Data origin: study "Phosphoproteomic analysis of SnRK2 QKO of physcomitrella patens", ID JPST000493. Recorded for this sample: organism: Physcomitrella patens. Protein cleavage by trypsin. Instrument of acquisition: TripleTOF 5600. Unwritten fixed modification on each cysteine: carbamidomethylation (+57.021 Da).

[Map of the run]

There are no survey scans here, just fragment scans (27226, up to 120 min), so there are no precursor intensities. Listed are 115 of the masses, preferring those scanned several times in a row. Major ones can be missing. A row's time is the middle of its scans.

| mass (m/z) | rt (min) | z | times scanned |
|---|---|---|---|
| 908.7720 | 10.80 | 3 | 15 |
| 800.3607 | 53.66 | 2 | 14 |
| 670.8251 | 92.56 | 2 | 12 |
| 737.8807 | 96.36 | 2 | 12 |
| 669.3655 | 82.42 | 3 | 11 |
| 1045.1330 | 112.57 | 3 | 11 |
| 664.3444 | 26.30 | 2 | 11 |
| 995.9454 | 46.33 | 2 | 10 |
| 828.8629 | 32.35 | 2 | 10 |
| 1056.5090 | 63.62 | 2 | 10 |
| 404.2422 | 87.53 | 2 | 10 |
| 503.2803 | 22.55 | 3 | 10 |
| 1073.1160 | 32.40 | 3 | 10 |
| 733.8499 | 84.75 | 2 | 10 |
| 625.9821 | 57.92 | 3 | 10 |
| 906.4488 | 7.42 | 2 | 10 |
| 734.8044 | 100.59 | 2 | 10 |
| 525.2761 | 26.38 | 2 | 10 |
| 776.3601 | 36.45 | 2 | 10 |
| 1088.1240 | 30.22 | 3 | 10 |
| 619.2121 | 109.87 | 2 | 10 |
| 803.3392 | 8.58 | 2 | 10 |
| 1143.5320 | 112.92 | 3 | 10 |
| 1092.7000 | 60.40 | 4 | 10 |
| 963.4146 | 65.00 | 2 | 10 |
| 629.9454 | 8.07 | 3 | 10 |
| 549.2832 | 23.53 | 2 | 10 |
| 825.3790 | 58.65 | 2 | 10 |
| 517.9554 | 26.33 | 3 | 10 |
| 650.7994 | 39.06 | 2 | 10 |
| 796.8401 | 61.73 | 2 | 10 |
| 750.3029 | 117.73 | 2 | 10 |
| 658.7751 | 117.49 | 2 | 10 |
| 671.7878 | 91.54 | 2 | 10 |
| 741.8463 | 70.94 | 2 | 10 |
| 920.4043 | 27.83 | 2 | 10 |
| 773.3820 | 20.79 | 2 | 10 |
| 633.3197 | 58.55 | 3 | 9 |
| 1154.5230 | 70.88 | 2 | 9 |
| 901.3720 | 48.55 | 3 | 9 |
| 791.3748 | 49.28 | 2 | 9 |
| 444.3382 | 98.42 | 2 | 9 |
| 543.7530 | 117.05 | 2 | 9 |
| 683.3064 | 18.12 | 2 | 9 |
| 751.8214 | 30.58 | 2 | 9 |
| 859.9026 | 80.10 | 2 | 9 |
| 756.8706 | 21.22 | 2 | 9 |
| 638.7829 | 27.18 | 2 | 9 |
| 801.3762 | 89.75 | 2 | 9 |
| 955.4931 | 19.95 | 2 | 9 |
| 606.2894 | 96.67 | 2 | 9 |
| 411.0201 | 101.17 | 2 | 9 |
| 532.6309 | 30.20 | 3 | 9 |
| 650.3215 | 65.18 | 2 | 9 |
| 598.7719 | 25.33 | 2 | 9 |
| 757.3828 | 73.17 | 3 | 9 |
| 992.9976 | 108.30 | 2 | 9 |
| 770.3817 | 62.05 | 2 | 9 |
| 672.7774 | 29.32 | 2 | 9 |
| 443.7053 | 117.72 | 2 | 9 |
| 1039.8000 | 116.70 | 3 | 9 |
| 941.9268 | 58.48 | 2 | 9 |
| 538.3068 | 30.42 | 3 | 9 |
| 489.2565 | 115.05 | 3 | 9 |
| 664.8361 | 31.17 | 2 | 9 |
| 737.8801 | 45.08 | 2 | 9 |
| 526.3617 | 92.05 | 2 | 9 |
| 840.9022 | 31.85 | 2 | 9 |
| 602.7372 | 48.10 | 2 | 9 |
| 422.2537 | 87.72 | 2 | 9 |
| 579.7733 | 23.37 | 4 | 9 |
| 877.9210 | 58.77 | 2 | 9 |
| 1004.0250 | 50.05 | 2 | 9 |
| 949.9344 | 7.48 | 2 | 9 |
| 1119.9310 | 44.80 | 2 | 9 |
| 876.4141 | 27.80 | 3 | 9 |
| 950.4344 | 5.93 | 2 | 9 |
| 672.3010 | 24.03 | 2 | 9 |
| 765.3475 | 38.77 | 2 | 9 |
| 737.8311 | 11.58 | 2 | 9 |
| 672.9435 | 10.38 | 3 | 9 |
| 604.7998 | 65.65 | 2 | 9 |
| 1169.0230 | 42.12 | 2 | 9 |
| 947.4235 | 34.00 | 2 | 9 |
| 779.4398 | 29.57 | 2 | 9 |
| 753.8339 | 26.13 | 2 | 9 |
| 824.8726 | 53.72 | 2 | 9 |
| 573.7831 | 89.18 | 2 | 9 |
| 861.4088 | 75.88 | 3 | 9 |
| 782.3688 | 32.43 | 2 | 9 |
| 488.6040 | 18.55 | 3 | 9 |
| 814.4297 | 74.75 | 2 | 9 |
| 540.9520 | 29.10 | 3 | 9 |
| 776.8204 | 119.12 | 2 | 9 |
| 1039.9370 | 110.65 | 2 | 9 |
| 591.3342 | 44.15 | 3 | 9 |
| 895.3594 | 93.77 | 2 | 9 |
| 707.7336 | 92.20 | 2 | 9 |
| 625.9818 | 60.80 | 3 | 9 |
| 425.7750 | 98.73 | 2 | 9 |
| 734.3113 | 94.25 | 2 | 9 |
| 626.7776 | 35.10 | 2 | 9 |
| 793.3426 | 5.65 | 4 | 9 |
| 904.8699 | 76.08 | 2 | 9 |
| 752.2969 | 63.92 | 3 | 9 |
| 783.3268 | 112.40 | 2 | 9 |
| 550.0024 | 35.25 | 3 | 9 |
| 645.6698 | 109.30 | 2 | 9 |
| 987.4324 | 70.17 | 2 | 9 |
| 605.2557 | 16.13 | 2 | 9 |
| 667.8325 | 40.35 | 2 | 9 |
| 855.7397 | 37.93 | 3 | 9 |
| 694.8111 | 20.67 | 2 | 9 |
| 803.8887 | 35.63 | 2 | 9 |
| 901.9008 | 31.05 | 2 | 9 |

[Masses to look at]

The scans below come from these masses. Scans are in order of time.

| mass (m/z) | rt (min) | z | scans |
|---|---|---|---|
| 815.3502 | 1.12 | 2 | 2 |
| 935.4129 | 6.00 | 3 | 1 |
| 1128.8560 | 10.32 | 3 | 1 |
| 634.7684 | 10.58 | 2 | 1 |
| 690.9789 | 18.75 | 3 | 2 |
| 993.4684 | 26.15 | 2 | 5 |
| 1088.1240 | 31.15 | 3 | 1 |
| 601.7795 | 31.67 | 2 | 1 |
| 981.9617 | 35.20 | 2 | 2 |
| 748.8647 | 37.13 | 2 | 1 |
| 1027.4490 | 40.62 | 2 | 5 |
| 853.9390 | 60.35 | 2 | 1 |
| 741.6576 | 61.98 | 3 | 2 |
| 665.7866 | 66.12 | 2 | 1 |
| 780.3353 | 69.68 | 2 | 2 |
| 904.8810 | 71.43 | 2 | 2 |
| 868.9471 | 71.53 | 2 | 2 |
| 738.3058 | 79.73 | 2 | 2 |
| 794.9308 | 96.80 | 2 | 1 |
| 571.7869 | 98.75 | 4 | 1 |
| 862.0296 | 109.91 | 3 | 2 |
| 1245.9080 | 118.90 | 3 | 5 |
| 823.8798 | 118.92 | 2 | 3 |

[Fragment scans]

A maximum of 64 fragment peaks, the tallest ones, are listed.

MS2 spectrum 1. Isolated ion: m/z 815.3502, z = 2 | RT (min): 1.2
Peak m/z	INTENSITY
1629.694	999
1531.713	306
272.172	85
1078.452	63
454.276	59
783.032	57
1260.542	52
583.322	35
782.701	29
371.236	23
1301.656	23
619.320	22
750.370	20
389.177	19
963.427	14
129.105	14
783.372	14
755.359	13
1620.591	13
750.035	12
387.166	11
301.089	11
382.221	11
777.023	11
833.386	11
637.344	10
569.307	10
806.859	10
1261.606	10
Likeliest peptide: DDVSGFRGEDIS[Phospho]PR
Reliability: probable, 90%
Labelled peaks: parent (1629.694), y2 (272.172), b10 (1078.452), y4-98 (454.276), b12-98 (1260.542), y12-98 (1301.656), b7^2 (389.177), b9 (963.427), y7-98 (755.359), y5-98 (569.307)

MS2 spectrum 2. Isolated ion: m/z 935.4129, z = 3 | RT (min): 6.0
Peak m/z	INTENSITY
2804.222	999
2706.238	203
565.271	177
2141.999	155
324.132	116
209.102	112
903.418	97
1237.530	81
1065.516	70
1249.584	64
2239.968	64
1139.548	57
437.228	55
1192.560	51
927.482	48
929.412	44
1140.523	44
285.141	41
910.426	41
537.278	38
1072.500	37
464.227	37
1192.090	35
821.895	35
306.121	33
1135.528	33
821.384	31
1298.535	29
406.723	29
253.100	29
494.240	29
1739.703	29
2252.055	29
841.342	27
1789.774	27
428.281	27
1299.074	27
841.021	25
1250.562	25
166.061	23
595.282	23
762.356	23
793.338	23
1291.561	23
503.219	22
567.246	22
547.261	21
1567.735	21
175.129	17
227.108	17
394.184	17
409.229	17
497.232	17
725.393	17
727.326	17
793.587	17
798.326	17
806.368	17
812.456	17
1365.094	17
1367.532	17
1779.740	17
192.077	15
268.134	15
Likeliest peptide: AHDLQPSTSQPEFEPDDSEVS[Phospho]PRR
Reliability: probable, 85%
Labelled peaks: parent (2804.222), b5 (565.271), y19-98 (2141.999), b3 (324.132), b2 (209.102), y10 (1237.530), b10 (1065.516), y22-98^2 (1249.584), y19 (2239.968), y10-98 (1139.548), y8-98 (927.482), parent-18^3 (929.412), y7 (910.426), a5 (537.278), y8-98^2 (464.227), y21-98^2 (1192.090), b3-18 (306.121), y20-98^2 (1135.528), y14-98^2 (821.384), y7-98^2 (406.723), HDLQ internal (494.240), y14 (1739.703), y3 (428.281), y4 (595.282), PEFE internal (503.219), b5-18 (547.261), b14 (1567.735), y6-98 (725.393), y6-17 (806.368), y7-98 (812.456)

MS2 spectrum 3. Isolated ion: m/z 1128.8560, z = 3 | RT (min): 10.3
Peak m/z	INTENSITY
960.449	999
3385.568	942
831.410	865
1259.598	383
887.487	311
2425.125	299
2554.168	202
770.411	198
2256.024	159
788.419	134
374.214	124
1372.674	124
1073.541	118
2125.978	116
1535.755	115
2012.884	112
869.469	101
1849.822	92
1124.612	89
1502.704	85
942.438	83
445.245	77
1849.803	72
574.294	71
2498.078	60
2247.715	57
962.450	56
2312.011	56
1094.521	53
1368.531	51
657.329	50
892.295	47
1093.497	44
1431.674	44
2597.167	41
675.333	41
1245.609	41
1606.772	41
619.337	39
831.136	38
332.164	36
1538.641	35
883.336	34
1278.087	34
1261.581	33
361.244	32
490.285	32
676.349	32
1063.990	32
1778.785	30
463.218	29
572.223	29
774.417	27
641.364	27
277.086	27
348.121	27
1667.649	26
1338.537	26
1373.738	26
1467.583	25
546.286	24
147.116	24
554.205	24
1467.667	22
Likeliest peptide: ALM[Oxidation]IETIVDQDDAAM[Oxidation]EAYLEGIEPDEETIK
Reliability: confident, 99%
Labelled peaks: y8 (960.449), y7 (831.410), y11 (1259.598), b8 (887.487), b22 (2425.125), b23 (2554.168), b7-18 (770.411), b7 (788.419), y12 (1372.674), y9 (1073.541), b19 (2125.978), y13 (1535.755), b18 (2012.884), b8-18 (869.469), b17 (1849.822), b14 (1502.704), y8-18 (942.438), b4 (445.245), b5 (574.294), y22 (2498.078), b21 (2312.011), b6-18 (657.329), b13 (1431.674), y23 (2597.167), b6 (675.333), b11 (1245.609), y14 (1606.772), y5 (619.337), b3 (332.164), y3 (361.244), y4 (490.285), b16 (1778.785), YLEG internal (463.218), PDEET internal (572.223), M[Oxidation]E internal (277.086), AM[Oxidation]E internal (348.121), y1 (147.116)

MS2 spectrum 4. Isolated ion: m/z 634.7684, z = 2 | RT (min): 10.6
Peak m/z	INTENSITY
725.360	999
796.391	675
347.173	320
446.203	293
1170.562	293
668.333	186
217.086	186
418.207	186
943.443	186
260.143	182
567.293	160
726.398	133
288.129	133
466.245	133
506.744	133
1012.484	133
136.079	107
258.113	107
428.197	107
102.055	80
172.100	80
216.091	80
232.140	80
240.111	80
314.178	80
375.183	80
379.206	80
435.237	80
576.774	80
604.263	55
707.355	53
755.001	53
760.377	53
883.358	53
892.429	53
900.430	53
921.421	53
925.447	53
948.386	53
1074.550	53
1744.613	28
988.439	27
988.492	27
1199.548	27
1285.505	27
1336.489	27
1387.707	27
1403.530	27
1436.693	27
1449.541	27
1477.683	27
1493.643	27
Likeliest peptide: SAS[Phospho]FAGTTSFGR
Reliability: confident, 98%
Labelled peaks: y7 (725.360), y8 (796.391), b5-98 (446.203), y6 (668.333), y5 (567.293), y4 (466.245), y10-98^2 (506.744), y10-98 (1012.484), y2 (232.140), y3 (379.206), b7-98 (604.263), y7-18 (707.355), y9-18 (925.447)

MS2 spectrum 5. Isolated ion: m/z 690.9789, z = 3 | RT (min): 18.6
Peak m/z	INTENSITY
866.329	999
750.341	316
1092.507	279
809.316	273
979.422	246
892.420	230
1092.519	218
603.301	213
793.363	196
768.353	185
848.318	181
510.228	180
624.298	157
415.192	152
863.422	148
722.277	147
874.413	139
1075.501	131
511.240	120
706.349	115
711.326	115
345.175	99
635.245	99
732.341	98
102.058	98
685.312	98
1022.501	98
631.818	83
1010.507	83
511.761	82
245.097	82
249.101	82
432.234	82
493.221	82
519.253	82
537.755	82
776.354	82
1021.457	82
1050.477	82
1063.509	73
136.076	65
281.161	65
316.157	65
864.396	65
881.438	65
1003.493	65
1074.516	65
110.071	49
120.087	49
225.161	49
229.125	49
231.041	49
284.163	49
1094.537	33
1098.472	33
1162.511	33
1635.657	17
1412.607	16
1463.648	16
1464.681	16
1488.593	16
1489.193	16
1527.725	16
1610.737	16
Likeliest peptide: QHPM[Oxidation]PVSVEAIGSSSSS[Phospho]FK
Reliability: possible, 45%
Competing matches: QHPM[Oxidation]PVSVEAIGSSSS[Phospho]SFK (unlikely, 30%); QHPM[Oxidation]PVSVEAIGSSS[Phospho]SSFK (unlikely, 25%)
Too few site-determining ions to place the modification firmly.
Labelled peaks (top candidate): y8 (866.329), y7 (809.316), y9 (979.422), b8 (892.420), b10 (1092.519), b11^2 (603.301), b7 (793.363), y8-98 (768.353), y8-18 (848.318), y6-98 (624.298), y6 (722.277), b8-18 (874.413), b10-17 (1075.501), b9^2 (511.240), y7-98 (711.326), IGSS internal (345.175), y5 (635.245), parent-17^3 (685.312), b12^2 (631.818), PM[Oxidation] internal (245.097), b2-17 (249.101), b10-18^2 (537.755), b7-17 (776.354), b9 (1021.457), y9-98 (881.438), b10-18 (1074.516), immonium H (110.071), PVS internal (284.163), y14 (1464.681), b16 (1610.737)

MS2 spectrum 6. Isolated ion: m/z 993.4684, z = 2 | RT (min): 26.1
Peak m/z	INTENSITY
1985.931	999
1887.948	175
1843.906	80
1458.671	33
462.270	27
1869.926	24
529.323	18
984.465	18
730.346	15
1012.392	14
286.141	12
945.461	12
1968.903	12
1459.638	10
Likeliest peptide: GVEIEPYSSLNTS[Phospho]PTRR
Reliability: possible, 40%
Competing matches: GVEIEPYSS[Phospho]LNTSPTRR (unlikely, 5%); GVEIEPYS[Phospho]SLNTSPTRR (unlikely, 5%); GVEIEPYSSLNT[Phospho]SPTRR (unlikely, 5%)
Too few site-determining ions to place the modification firmly.
Labelled peaks (top candidate): parent (1985.931), y12 (1458.671), y4 (529.323), parent-18^2 (984.465), b3 (286.141)

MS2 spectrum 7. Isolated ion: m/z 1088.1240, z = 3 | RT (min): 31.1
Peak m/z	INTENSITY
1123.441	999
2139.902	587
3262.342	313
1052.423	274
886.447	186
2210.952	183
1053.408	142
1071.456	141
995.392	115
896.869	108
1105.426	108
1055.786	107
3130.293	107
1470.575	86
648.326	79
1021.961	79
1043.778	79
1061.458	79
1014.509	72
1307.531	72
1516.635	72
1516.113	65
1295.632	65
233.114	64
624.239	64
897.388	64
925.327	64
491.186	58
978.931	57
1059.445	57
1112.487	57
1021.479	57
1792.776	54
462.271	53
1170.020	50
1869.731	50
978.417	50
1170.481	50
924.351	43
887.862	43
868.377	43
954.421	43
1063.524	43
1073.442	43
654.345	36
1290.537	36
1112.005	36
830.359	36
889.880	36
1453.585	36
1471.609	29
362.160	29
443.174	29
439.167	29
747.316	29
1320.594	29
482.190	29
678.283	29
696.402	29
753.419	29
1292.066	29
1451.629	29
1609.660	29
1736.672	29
Likeliest peptide: M[Oxidation]YQGGAGGGEGAAPSYGGTDS[Phospho]PPSGAGPKIEEVD
Reliability: likely, 70%
Competing matches: M[Oxidation]YQGGAGGGEGAAPSYGGT[Phospho]DSPPSGAGPKIEEVD (unlikely, 15%)
Too few site-determining ions to place the modification firmly.
Labelled peaks (top candidate): b13 (1123.441), y21 (2139.902), parent (3262.342), b12 (1052.423), y8 (886.447), y22 (2210.952), y18^2 (896.869), b13-18 (1105.426), b16 (1470.575), y13^2 (648.326), y21-18^2 (1061.458), y10 (1014.509), b15 (1307.531), y13 (1295.632), y2 (233.114), b6 (624.239), b13-64 (1059.445), y21-98^2 (1021.479), y18 (1792.776), y24^2 (1170.020), b21-98 (1869.731), y19^2 (978.417), b10 (924.351), y17^2 (868.377), b16-17 (1453.585), y3 (362.160), b3 (439.167)

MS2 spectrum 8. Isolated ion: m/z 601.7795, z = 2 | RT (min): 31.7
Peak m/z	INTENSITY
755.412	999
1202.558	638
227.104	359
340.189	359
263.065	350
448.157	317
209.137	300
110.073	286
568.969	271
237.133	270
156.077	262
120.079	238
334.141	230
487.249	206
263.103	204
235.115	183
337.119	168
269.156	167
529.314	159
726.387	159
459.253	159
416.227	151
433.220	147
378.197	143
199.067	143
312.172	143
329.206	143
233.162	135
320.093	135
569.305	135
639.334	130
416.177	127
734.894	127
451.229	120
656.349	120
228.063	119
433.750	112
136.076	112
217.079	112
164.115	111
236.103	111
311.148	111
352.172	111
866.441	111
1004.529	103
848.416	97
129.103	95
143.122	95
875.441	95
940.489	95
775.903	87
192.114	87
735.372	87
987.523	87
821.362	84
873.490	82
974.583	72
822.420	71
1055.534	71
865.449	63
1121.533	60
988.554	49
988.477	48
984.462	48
Likeliest peptide: M[Oxidation]DGQPELFIH
Reliability: confident, 99%
Labelled peaks: y6 (755.412), parent (1202.558), PEL internal (340.189), b2 (263.065), b4 (448.157), immonium H (110.073), y1 (156.077), immonium F (120.079), y2 (269.156), y4 (529.314), y3 (416.227), b3 (320.093), y7-17 (866.441), y8 (940.489), y9 (1055.534), y7-18 (865.449)

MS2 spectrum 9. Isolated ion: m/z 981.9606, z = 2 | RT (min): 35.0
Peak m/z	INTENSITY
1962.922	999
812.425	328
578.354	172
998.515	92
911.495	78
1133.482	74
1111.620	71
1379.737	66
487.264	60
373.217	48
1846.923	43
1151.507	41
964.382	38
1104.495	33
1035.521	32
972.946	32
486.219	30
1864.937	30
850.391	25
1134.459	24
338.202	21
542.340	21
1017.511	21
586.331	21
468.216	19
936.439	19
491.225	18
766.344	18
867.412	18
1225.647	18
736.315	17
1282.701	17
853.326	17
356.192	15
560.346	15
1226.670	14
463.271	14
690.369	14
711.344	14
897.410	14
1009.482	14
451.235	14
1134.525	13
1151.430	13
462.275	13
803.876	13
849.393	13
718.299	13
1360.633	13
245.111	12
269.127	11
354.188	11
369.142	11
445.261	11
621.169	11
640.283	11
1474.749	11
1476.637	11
Likeliest peptide: VSETS[Phospho]PGNLSVPEVNPTR
Reliability: likely, 70%
Competing matches: VSET[Phospho]SPGNLSVPEVNPTR (unlikely, 20%); VS[Phospho]ETSPGNLSVPEVNPTR (unlikely, 10%)
Too few site-determining ions to place the modification firmly.
Labelled peaks (top candidate): parent (1962.922), y7 (812.425), y9 (998.515), y8 (911.495), b11-18 (1133.482), y10 (1111.620), y13 (1379.737), y4 (487.264), y3 (373.217), b11 (1151.507), parent-18^2 (972.946), b5-98 (486.219), b11-17 (1134.459), y5 (586.331), b9-98 (867.412), y11 (1225.647), y3-17 (356.192), y13^2 (690.369), PGN internal (269.127), b7-98 (640.283), b14 (1476.637)

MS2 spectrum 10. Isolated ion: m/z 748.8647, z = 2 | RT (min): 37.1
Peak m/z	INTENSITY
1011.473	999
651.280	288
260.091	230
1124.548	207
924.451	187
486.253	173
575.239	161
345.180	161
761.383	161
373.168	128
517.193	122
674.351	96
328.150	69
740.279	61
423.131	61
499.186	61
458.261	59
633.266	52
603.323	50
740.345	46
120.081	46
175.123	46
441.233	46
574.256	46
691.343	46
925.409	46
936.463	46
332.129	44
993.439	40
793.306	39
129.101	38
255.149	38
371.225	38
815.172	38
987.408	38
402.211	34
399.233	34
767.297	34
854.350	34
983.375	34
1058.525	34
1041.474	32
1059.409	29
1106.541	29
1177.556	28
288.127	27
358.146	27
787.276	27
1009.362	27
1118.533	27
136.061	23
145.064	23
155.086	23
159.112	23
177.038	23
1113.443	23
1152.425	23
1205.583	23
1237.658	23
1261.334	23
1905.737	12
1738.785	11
Likeliest peptide: SGDLISYSAEEGIR
Reliability: probable, 90%
Labelled peaks: y9 (1011.473), b3 (260.091), y10 (1124.548), y8 (924.451), b5 (486.253), a4 (345.180), y7 (761.383), b4 (373.168), y6 (674.351), a5 (458.261), y5 (603.323), parent-17^2 (740.345), y1 (175.123), y10-18 (1106.541), b2 (145.064), y11 (1237.658)

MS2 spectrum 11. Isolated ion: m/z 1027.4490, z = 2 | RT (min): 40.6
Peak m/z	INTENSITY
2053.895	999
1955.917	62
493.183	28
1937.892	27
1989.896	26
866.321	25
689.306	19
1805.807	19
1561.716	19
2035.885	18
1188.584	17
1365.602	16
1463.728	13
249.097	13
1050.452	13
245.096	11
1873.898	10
Likeliest peptide: [Gln->pyro-Glu]-QHPM[Oxidation]PVSVEAIGSSSS[Phospho]SFK
Reliability: unlikely, 20%
Competing matches: [Gln->pyro-Glu]-QHPM[Oxidation]PVSVEAIGSSSSS[Phospho]FK (unlikely, 20%); [Gln->pyro-Glu]-QHPM[Oxidation]PVSVEAIGSSS[Phospho]SSFK (unlikely, 15%); [Gln->pyro-Glu]-QHPM[Oxidation]PVSVEAIGSS[Phospho]SSSFK (unlikely, 15%)
Too few site-determining ions to place the modification firmly.
Labelled peaks (top candidate): parent (2053.895), b4 (493.183), y8 (866.321), b6 (689.306), y17 (1805.807), y15 (1561.716), b11 (1188.584), y13 (1365.602), y15-98 (1463.728), b2 (249.097), y10 (1050.452)

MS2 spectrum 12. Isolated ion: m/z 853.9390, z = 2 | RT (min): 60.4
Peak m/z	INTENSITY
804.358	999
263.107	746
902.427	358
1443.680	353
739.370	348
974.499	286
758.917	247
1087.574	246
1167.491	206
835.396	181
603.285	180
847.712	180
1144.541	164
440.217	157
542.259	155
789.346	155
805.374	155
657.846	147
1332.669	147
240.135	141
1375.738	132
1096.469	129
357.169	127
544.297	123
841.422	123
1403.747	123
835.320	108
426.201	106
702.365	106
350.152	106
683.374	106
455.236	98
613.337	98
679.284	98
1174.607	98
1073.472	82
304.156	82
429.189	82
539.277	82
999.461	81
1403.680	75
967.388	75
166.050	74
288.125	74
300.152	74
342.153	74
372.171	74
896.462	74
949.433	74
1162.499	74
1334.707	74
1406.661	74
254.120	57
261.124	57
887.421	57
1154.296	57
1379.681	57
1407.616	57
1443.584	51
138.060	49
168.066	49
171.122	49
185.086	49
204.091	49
Likeliest peptide: RVQLADQYLSSAALGD
Reliability: possible, 45%
Labelled peaks: b8 (974.499), b14^2 (758.917), b9 (1087.574), b12-18^2 (657.846), b12 (1332.669), b9^2 (544.297), b13 (1403.747), b13^2 (702.365), b6 (683.374), b10 (1174.607), y3 (304.156)

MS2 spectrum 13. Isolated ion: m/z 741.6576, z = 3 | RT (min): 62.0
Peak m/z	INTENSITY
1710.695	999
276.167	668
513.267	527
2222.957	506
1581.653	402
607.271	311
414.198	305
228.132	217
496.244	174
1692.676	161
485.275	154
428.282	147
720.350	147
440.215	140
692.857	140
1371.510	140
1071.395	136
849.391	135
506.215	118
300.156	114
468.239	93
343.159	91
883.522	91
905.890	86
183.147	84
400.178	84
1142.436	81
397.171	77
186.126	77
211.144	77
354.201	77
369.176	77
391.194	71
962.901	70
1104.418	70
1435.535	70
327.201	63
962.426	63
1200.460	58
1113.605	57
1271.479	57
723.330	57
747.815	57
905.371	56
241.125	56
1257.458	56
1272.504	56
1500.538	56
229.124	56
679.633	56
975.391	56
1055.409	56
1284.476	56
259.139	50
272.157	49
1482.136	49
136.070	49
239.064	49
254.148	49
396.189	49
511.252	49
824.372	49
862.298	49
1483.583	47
Likeliest peptide: DALNVSQAWRWS[Phospho]LPY[Phospho]EK
Reliability: possible, 45%
Labelled peaks: y12 (1710.695), b5 (513.267), parent (2222.957), b4 (414.198), b5-17 (496.244), y12-18 (1692.676), a5 (485.275), b3 (300.156), b4-17 (397.171), LNV internal (327.201), y14^2 (962.426), b12^2 (747.815), a3 (272.157), b4-18 (396.189)

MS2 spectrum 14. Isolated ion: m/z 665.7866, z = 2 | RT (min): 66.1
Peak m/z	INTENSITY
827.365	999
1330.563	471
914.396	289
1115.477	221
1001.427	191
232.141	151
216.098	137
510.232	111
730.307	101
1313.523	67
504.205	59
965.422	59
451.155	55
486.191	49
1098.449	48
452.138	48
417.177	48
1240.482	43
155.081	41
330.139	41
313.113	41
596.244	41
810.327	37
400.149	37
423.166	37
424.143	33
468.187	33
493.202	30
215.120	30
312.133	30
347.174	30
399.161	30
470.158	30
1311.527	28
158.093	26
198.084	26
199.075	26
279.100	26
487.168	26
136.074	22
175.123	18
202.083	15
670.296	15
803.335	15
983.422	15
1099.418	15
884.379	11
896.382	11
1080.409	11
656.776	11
Likeliest peptide: TNNSSPGYYDGR
Reliability: confident, 99%
Labelled peaks: y7 (827.365), parent (1330.563), y8 (914.396), y10 (1115.477), y9 (1001.427), y2 (232.141), b2 (216.098), y4 (510.232), y6 (730.307), b5 (504.205), b5-18 (486.191), y10-17 (1098.449), b4 (417.177), PG internal (155.081), b3 (330.139), b3-17 (313.113), y7-17 (810.327), b4-17 (400.149), y4-17 (493.202), b3-18 (312.133), y3 (347.174), b4-18 (399.161), y1-17 (158.093), b2-18 (198.084), b2-17 (199.075), immonium Y (136.074), NS internal (202.083), b8-18 (803.335), y9-18 (983.422), b10 (1099.418), y8-18 (896.382), parent-18^2 (656.776)

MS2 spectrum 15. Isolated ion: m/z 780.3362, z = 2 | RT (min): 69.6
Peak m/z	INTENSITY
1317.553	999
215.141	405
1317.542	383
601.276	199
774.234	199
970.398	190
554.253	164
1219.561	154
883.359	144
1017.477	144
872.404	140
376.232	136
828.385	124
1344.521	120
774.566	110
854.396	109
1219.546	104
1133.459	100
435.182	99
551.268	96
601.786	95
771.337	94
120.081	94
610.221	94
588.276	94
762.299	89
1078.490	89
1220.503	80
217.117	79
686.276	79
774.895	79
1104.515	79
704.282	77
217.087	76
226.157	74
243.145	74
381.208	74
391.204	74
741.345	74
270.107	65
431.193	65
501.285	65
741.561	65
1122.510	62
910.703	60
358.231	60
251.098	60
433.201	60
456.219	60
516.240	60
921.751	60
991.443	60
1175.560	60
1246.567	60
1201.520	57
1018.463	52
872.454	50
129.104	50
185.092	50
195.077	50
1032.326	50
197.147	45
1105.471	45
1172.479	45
Likeliest peptide: EIPSYSSFTS[Phospho]FSK
Reliability: unlikely, 30%
Competing matches: EIPSYSSFTSFS[Phospho]K (unlikely, 25%); EIPSYSS[Phospho]FTSFSK (unlikely, 20%); EIPSYSSFT[Phospho]SFSK (unlikely, 20%)
Too few site-determining ions to place the modification firmly.
Labelled peaks (top candidate): a2 (215.141), y11 (1317.542), y8 (970.398), y11-98 (1219.561), y7 (883.359), y8-98 (872.404), y9 (1133.459), parent-18^2 (771.337), immonium F (120.081), y10 (1220.503), y2-17 (217.117), y3 (381.208), y10-98 (1122.510), y1-18 (129.104)

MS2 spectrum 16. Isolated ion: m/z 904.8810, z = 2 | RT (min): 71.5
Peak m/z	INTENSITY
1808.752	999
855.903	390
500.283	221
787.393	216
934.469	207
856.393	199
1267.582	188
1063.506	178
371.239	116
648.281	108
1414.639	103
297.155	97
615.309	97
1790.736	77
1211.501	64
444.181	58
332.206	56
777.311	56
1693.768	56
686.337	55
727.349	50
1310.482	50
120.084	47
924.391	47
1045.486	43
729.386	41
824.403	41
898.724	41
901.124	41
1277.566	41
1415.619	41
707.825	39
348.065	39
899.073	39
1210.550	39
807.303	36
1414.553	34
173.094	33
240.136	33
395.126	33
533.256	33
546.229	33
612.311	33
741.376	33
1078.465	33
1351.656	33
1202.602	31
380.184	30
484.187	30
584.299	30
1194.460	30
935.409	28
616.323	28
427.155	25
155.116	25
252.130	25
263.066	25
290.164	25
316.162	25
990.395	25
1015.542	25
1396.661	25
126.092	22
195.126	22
Likeliest peptide: S[Phospho]LNM[Oxidation]GFEFTADEPVR
Reliability: confident, 99%
Labelled peaks: parent (1808.752), parent-98^2 (855.903), y4 (500.283), y7 (787.393), y8 (934.469), y11 (1267.582), y9 (1063.506), y3 (371.239), b6-98 (648.281), y12 (1414.639), b3-98 (297.155), y5 (615.309), b11-98 (1211.501), b7-98 (777.311), y6 (686.337), immonium F (120.084), b8-98 (924.391), y9-18 (1045.486), y12^2 (707.825), y10 (1210.550), b3 (395.126), b10 (1194.460)

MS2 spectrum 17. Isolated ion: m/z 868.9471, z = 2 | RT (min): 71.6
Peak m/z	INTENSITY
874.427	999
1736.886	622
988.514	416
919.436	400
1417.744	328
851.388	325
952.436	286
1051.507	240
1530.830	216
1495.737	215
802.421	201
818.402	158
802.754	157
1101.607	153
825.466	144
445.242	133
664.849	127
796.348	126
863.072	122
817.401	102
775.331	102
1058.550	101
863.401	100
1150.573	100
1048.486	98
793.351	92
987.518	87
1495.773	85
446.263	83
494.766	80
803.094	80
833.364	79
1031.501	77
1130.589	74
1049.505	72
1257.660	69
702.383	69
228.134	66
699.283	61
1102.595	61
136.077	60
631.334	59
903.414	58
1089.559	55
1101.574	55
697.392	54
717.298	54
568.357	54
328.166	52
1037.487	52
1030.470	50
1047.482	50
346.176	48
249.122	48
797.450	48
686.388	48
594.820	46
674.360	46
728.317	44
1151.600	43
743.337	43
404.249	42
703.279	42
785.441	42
Likeliest peptide: GAIPTFVVGVNEQDYK
Reliability: probable, 90%
Labelled peaks: parent (1736.886), y8 (952.436), y9 (1051.507), y13 (1495.737), y6 (796.348), y10 (1150.573), immonium Y (136.077), b7 (686.388)

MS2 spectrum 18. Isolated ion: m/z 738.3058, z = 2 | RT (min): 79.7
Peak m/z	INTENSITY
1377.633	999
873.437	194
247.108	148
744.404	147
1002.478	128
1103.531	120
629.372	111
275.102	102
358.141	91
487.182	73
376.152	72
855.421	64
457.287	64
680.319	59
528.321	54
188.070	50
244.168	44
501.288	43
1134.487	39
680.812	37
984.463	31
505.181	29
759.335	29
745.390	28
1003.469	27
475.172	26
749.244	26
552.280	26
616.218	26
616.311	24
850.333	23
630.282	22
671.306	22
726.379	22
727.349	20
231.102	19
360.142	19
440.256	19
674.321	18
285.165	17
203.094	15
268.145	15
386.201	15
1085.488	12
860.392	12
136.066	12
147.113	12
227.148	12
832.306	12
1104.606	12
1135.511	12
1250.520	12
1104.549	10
Likeliest peptide: [Acetyl]-S[Phospho]YTEEDTAGRPK
Reliability: confident, 99%
Labelled peaks: y8 (873.437), y7 (744.404), y9 (1002.478), y10 (1103.531), y6 (629.372), b2-98 (275.102), b3-98 (376.152), y8-18 (855.421), y4 (457.287), y5 (528.321), y2 (244.168), b10-98 (1134.487), y9-18 (984.463), y10^2 (552.280), y7-18 (726.379), TEE internal (360.142), y4-17 (440.256), AGR internal (285.165), y1 (147.113)

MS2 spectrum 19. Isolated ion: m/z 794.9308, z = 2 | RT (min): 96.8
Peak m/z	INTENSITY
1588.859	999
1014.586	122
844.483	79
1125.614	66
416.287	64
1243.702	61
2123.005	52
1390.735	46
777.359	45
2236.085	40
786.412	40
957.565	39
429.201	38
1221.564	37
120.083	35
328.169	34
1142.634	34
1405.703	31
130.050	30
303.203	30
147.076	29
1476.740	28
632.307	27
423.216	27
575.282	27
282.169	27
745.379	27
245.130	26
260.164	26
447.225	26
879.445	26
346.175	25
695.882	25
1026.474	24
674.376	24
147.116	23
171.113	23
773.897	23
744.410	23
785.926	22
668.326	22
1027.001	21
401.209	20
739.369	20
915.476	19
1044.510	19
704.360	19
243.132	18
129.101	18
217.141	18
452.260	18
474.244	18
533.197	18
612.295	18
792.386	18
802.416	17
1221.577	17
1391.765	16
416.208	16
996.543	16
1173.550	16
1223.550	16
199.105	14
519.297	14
Likeliest peptide: TPFTQGLGLEELGVK
Reliability: confident, 99%
Labelled peaks: parent (1588.859), y10 (1014.586), y8 (844.483), y11-17 (1125.614), y4 (416.287), y12 (1243.702), y13 (1390.735), parent-17^2 (786.412), y9 (957.565), GLEE internal (429.201), immonium F (120.083), b3-18 (328.169), y11 (1142.634), y3 (303.203), b6 (632.307), b5 (575.282), b7 (745.379), b4 (447.225), b3 (346.175), y13^2 (695.882), y6 (674.376), y1 (147.116), a2 (171.113), y14^2 (744.410), parent-18^2 (785.926), b9 (915.476), y1-18 (129.101), b8 (802.416), b2 (199.105)

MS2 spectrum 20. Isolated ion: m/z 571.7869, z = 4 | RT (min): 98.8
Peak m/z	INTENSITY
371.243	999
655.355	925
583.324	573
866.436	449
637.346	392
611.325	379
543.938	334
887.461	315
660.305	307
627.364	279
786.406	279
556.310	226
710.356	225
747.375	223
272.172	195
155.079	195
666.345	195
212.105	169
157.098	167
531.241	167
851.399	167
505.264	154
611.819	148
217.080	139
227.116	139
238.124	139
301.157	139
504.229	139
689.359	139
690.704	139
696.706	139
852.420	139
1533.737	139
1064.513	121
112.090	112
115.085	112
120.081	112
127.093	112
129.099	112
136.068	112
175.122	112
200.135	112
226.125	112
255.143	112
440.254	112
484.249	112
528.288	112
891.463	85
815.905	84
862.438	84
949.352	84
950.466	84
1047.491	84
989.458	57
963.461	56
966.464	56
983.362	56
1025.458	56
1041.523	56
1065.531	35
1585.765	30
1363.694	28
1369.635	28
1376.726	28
Likeliest peptide: VGSRPGTPGGVSSRPQT[Phospho]PDVPR
Reliability: probable, 95%
Labelled peaks: y3 (371.243), b7 (655.355), y5 (583.324), b10 (866.436), b7-18 (637.346), y11-98^2 (611.325), y15^3 (543.938), y11^2 (660.305), a7 (627.364), y2 (272.172), y6-98 (666.345), PGG internal (212.105), b2 (157.098), b17^2 (851.399), y13-98^2 (689.359), y20^2 (1064.513), y1 (175.122), y2-17 (255.143), y8-98 (891.463), y8 (989.458)

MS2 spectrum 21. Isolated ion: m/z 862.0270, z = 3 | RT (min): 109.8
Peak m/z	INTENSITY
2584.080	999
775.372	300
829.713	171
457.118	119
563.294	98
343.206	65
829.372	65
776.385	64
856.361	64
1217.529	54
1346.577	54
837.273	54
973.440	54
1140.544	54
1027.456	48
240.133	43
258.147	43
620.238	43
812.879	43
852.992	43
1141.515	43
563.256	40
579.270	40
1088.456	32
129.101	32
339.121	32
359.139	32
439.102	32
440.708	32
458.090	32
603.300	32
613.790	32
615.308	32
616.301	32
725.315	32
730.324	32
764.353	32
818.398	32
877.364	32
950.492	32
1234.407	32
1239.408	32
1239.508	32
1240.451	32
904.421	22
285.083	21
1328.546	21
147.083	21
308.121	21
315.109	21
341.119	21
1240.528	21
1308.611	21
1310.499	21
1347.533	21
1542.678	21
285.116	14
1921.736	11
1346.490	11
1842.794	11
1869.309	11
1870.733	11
Likeliest peptide: KEEIDQHM[Oxidation]IEEDS[Phospho]EPDGYPAR
Reliability: confident, 99%
Labelled peaks: parent (2584.080), y7 (775.372), parent-98^3+i (829.713), y5 (563.294), y3 (343.206), parent-98^3 (829.372), parent-17^3 (856.361), y11-98 (1217.529), y9-98 (973.440), b9 (1140.544), b8 (1027.456), b2-18 (240.133), b2 (258.147), y10-98 (1088.456), b7^2 (440.708), b5 (615.308), y13-98^2 (730.324), y8 (904.421)

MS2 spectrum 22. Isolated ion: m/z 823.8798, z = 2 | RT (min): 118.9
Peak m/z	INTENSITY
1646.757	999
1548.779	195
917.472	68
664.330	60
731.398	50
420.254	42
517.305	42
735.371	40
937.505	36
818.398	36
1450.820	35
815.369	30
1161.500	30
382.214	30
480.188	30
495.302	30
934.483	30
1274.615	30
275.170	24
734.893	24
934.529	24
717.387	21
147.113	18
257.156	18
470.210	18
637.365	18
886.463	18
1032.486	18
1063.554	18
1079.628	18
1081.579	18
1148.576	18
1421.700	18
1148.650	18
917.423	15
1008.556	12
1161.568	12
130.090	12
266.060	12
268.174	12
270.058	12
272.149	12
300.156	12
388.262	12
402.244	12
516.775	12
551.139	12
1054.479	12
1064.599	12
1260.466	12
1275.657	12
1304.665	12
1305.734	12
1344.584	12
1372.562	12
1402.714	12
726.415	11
Likeliest peptide: AART[Phospho]IAAT[Phospho]VDEIQK
Reliability: confident, 99%
Labelled peaks: parent (1646.757), b9-98 (917.472), b6 (664.330), y6 (731.398), y4 (517.305), b8-98 (818.398), parent-17^2 (815.369), b4-98 (382.214), b4 (480.188), b5-98 (495.302), b12-98 (1274.615), y2 (275.170), y1 (147.113), b10-98 (1032.486), y3 (388.262), y9 (1054.479)

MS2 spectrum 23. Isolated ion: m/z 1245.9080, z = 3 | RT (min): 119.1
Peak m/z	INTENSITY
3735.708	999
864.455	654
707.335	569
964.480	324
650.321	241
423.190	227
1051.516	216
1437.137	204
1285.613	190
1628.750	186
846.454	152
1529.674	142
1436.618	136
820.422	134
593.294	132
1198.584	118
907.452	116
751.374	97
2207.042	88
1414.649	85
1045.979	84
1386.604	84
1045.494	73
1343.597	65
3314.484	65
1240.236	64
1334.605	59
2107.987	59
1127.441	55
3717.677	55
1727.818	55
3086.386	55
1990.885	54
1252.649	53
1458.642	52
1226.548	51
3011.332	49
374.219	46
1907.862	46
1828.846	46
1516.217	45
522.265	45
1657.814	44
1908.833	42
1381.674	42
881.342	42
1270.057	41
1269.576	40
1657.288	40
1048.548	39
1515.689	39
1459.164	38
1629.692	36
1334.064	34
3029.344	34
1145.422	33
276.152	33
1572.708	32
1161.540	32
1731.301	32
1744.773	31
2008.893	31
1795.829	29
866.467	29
Likeliest peptide: no confident match

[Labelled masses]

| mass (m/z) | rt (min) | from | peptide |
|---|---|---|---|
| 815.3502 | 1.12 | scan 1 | DDVSGFRGEDIS[Phospho]PR |
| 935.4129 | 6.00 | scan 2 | AHDLQPSTSQPEFEPDDSEVS[Phospho]PRR |
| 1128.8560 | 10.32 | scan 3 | ALM[Oxidation]IETIVDQDDAAM[Oxidation]EAYLEGIEPDEETIK |
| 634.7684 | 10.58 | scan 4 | SAS[Phospho]FAGTTSFGR |
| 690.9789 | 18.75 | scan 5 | QHPM[Oxidation]PVSVEAIGSSSSS[Phospho]FK (site uncertain) |
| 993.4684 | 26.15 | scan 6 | GVEIEPYSSLNTS[Phospho]PTRR (only a guess) |
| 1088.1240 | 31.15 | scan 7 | M[Oxidation]YQGGAGGGEGAAPSYGGTDS[Phospho]PPSGAGPKIEEVD (site uncertain) |
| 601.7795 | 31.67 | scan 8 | M[Oxidation]DGQPELFIH |
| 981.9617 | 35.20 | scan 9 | VSETS[Phospho]PGNLSVPEVNPTR (site uncertain) |
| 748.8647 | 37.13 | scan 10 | SGDLISYSAEEGIR |
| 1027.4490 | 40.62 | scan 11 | [Gln->pyro-Glu]-QHPM[Oxidation]PVSVEAIGSSSS[Phospho]SFK (only a guess) |
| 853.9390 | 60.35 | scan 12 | RVQLADQYLSSAALGD (only a guess) |
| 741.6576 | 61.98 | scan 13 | DALNVSQAWRWS[Phospho]LPY[Phospho]EK (only a guess) |
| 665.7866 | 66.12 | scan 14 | TNNSSPGYYDGR |
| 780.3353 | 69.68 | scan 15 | EIPSYSSFTS[Phospho]FSK (site uncertain) |
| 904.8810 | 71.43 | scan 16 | S[Phospho]LNM[Oxidation]GFEFTADEPVR |
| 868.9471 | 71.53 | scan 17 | GAIPTFVVGVNEQDYK |
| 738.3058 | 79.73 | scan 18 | [Acetyl]-S[Phospho]YTEEDTAGRPK |
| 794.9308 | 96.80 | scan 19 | TPFTQGLGLEELGVK |
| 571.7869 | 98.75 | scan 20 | VGSRPGTPGGVSSRPQT[Phospho]PDVPR |
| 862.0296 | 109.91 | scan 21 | KEEIDQHM[Oxidation]IEEDS[Phospho]EPDGYPAR |
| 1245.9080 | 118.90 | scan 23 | no label |
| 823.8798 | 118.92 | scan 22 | AART[Phospho]IAAT[Phospho]VDEIQK |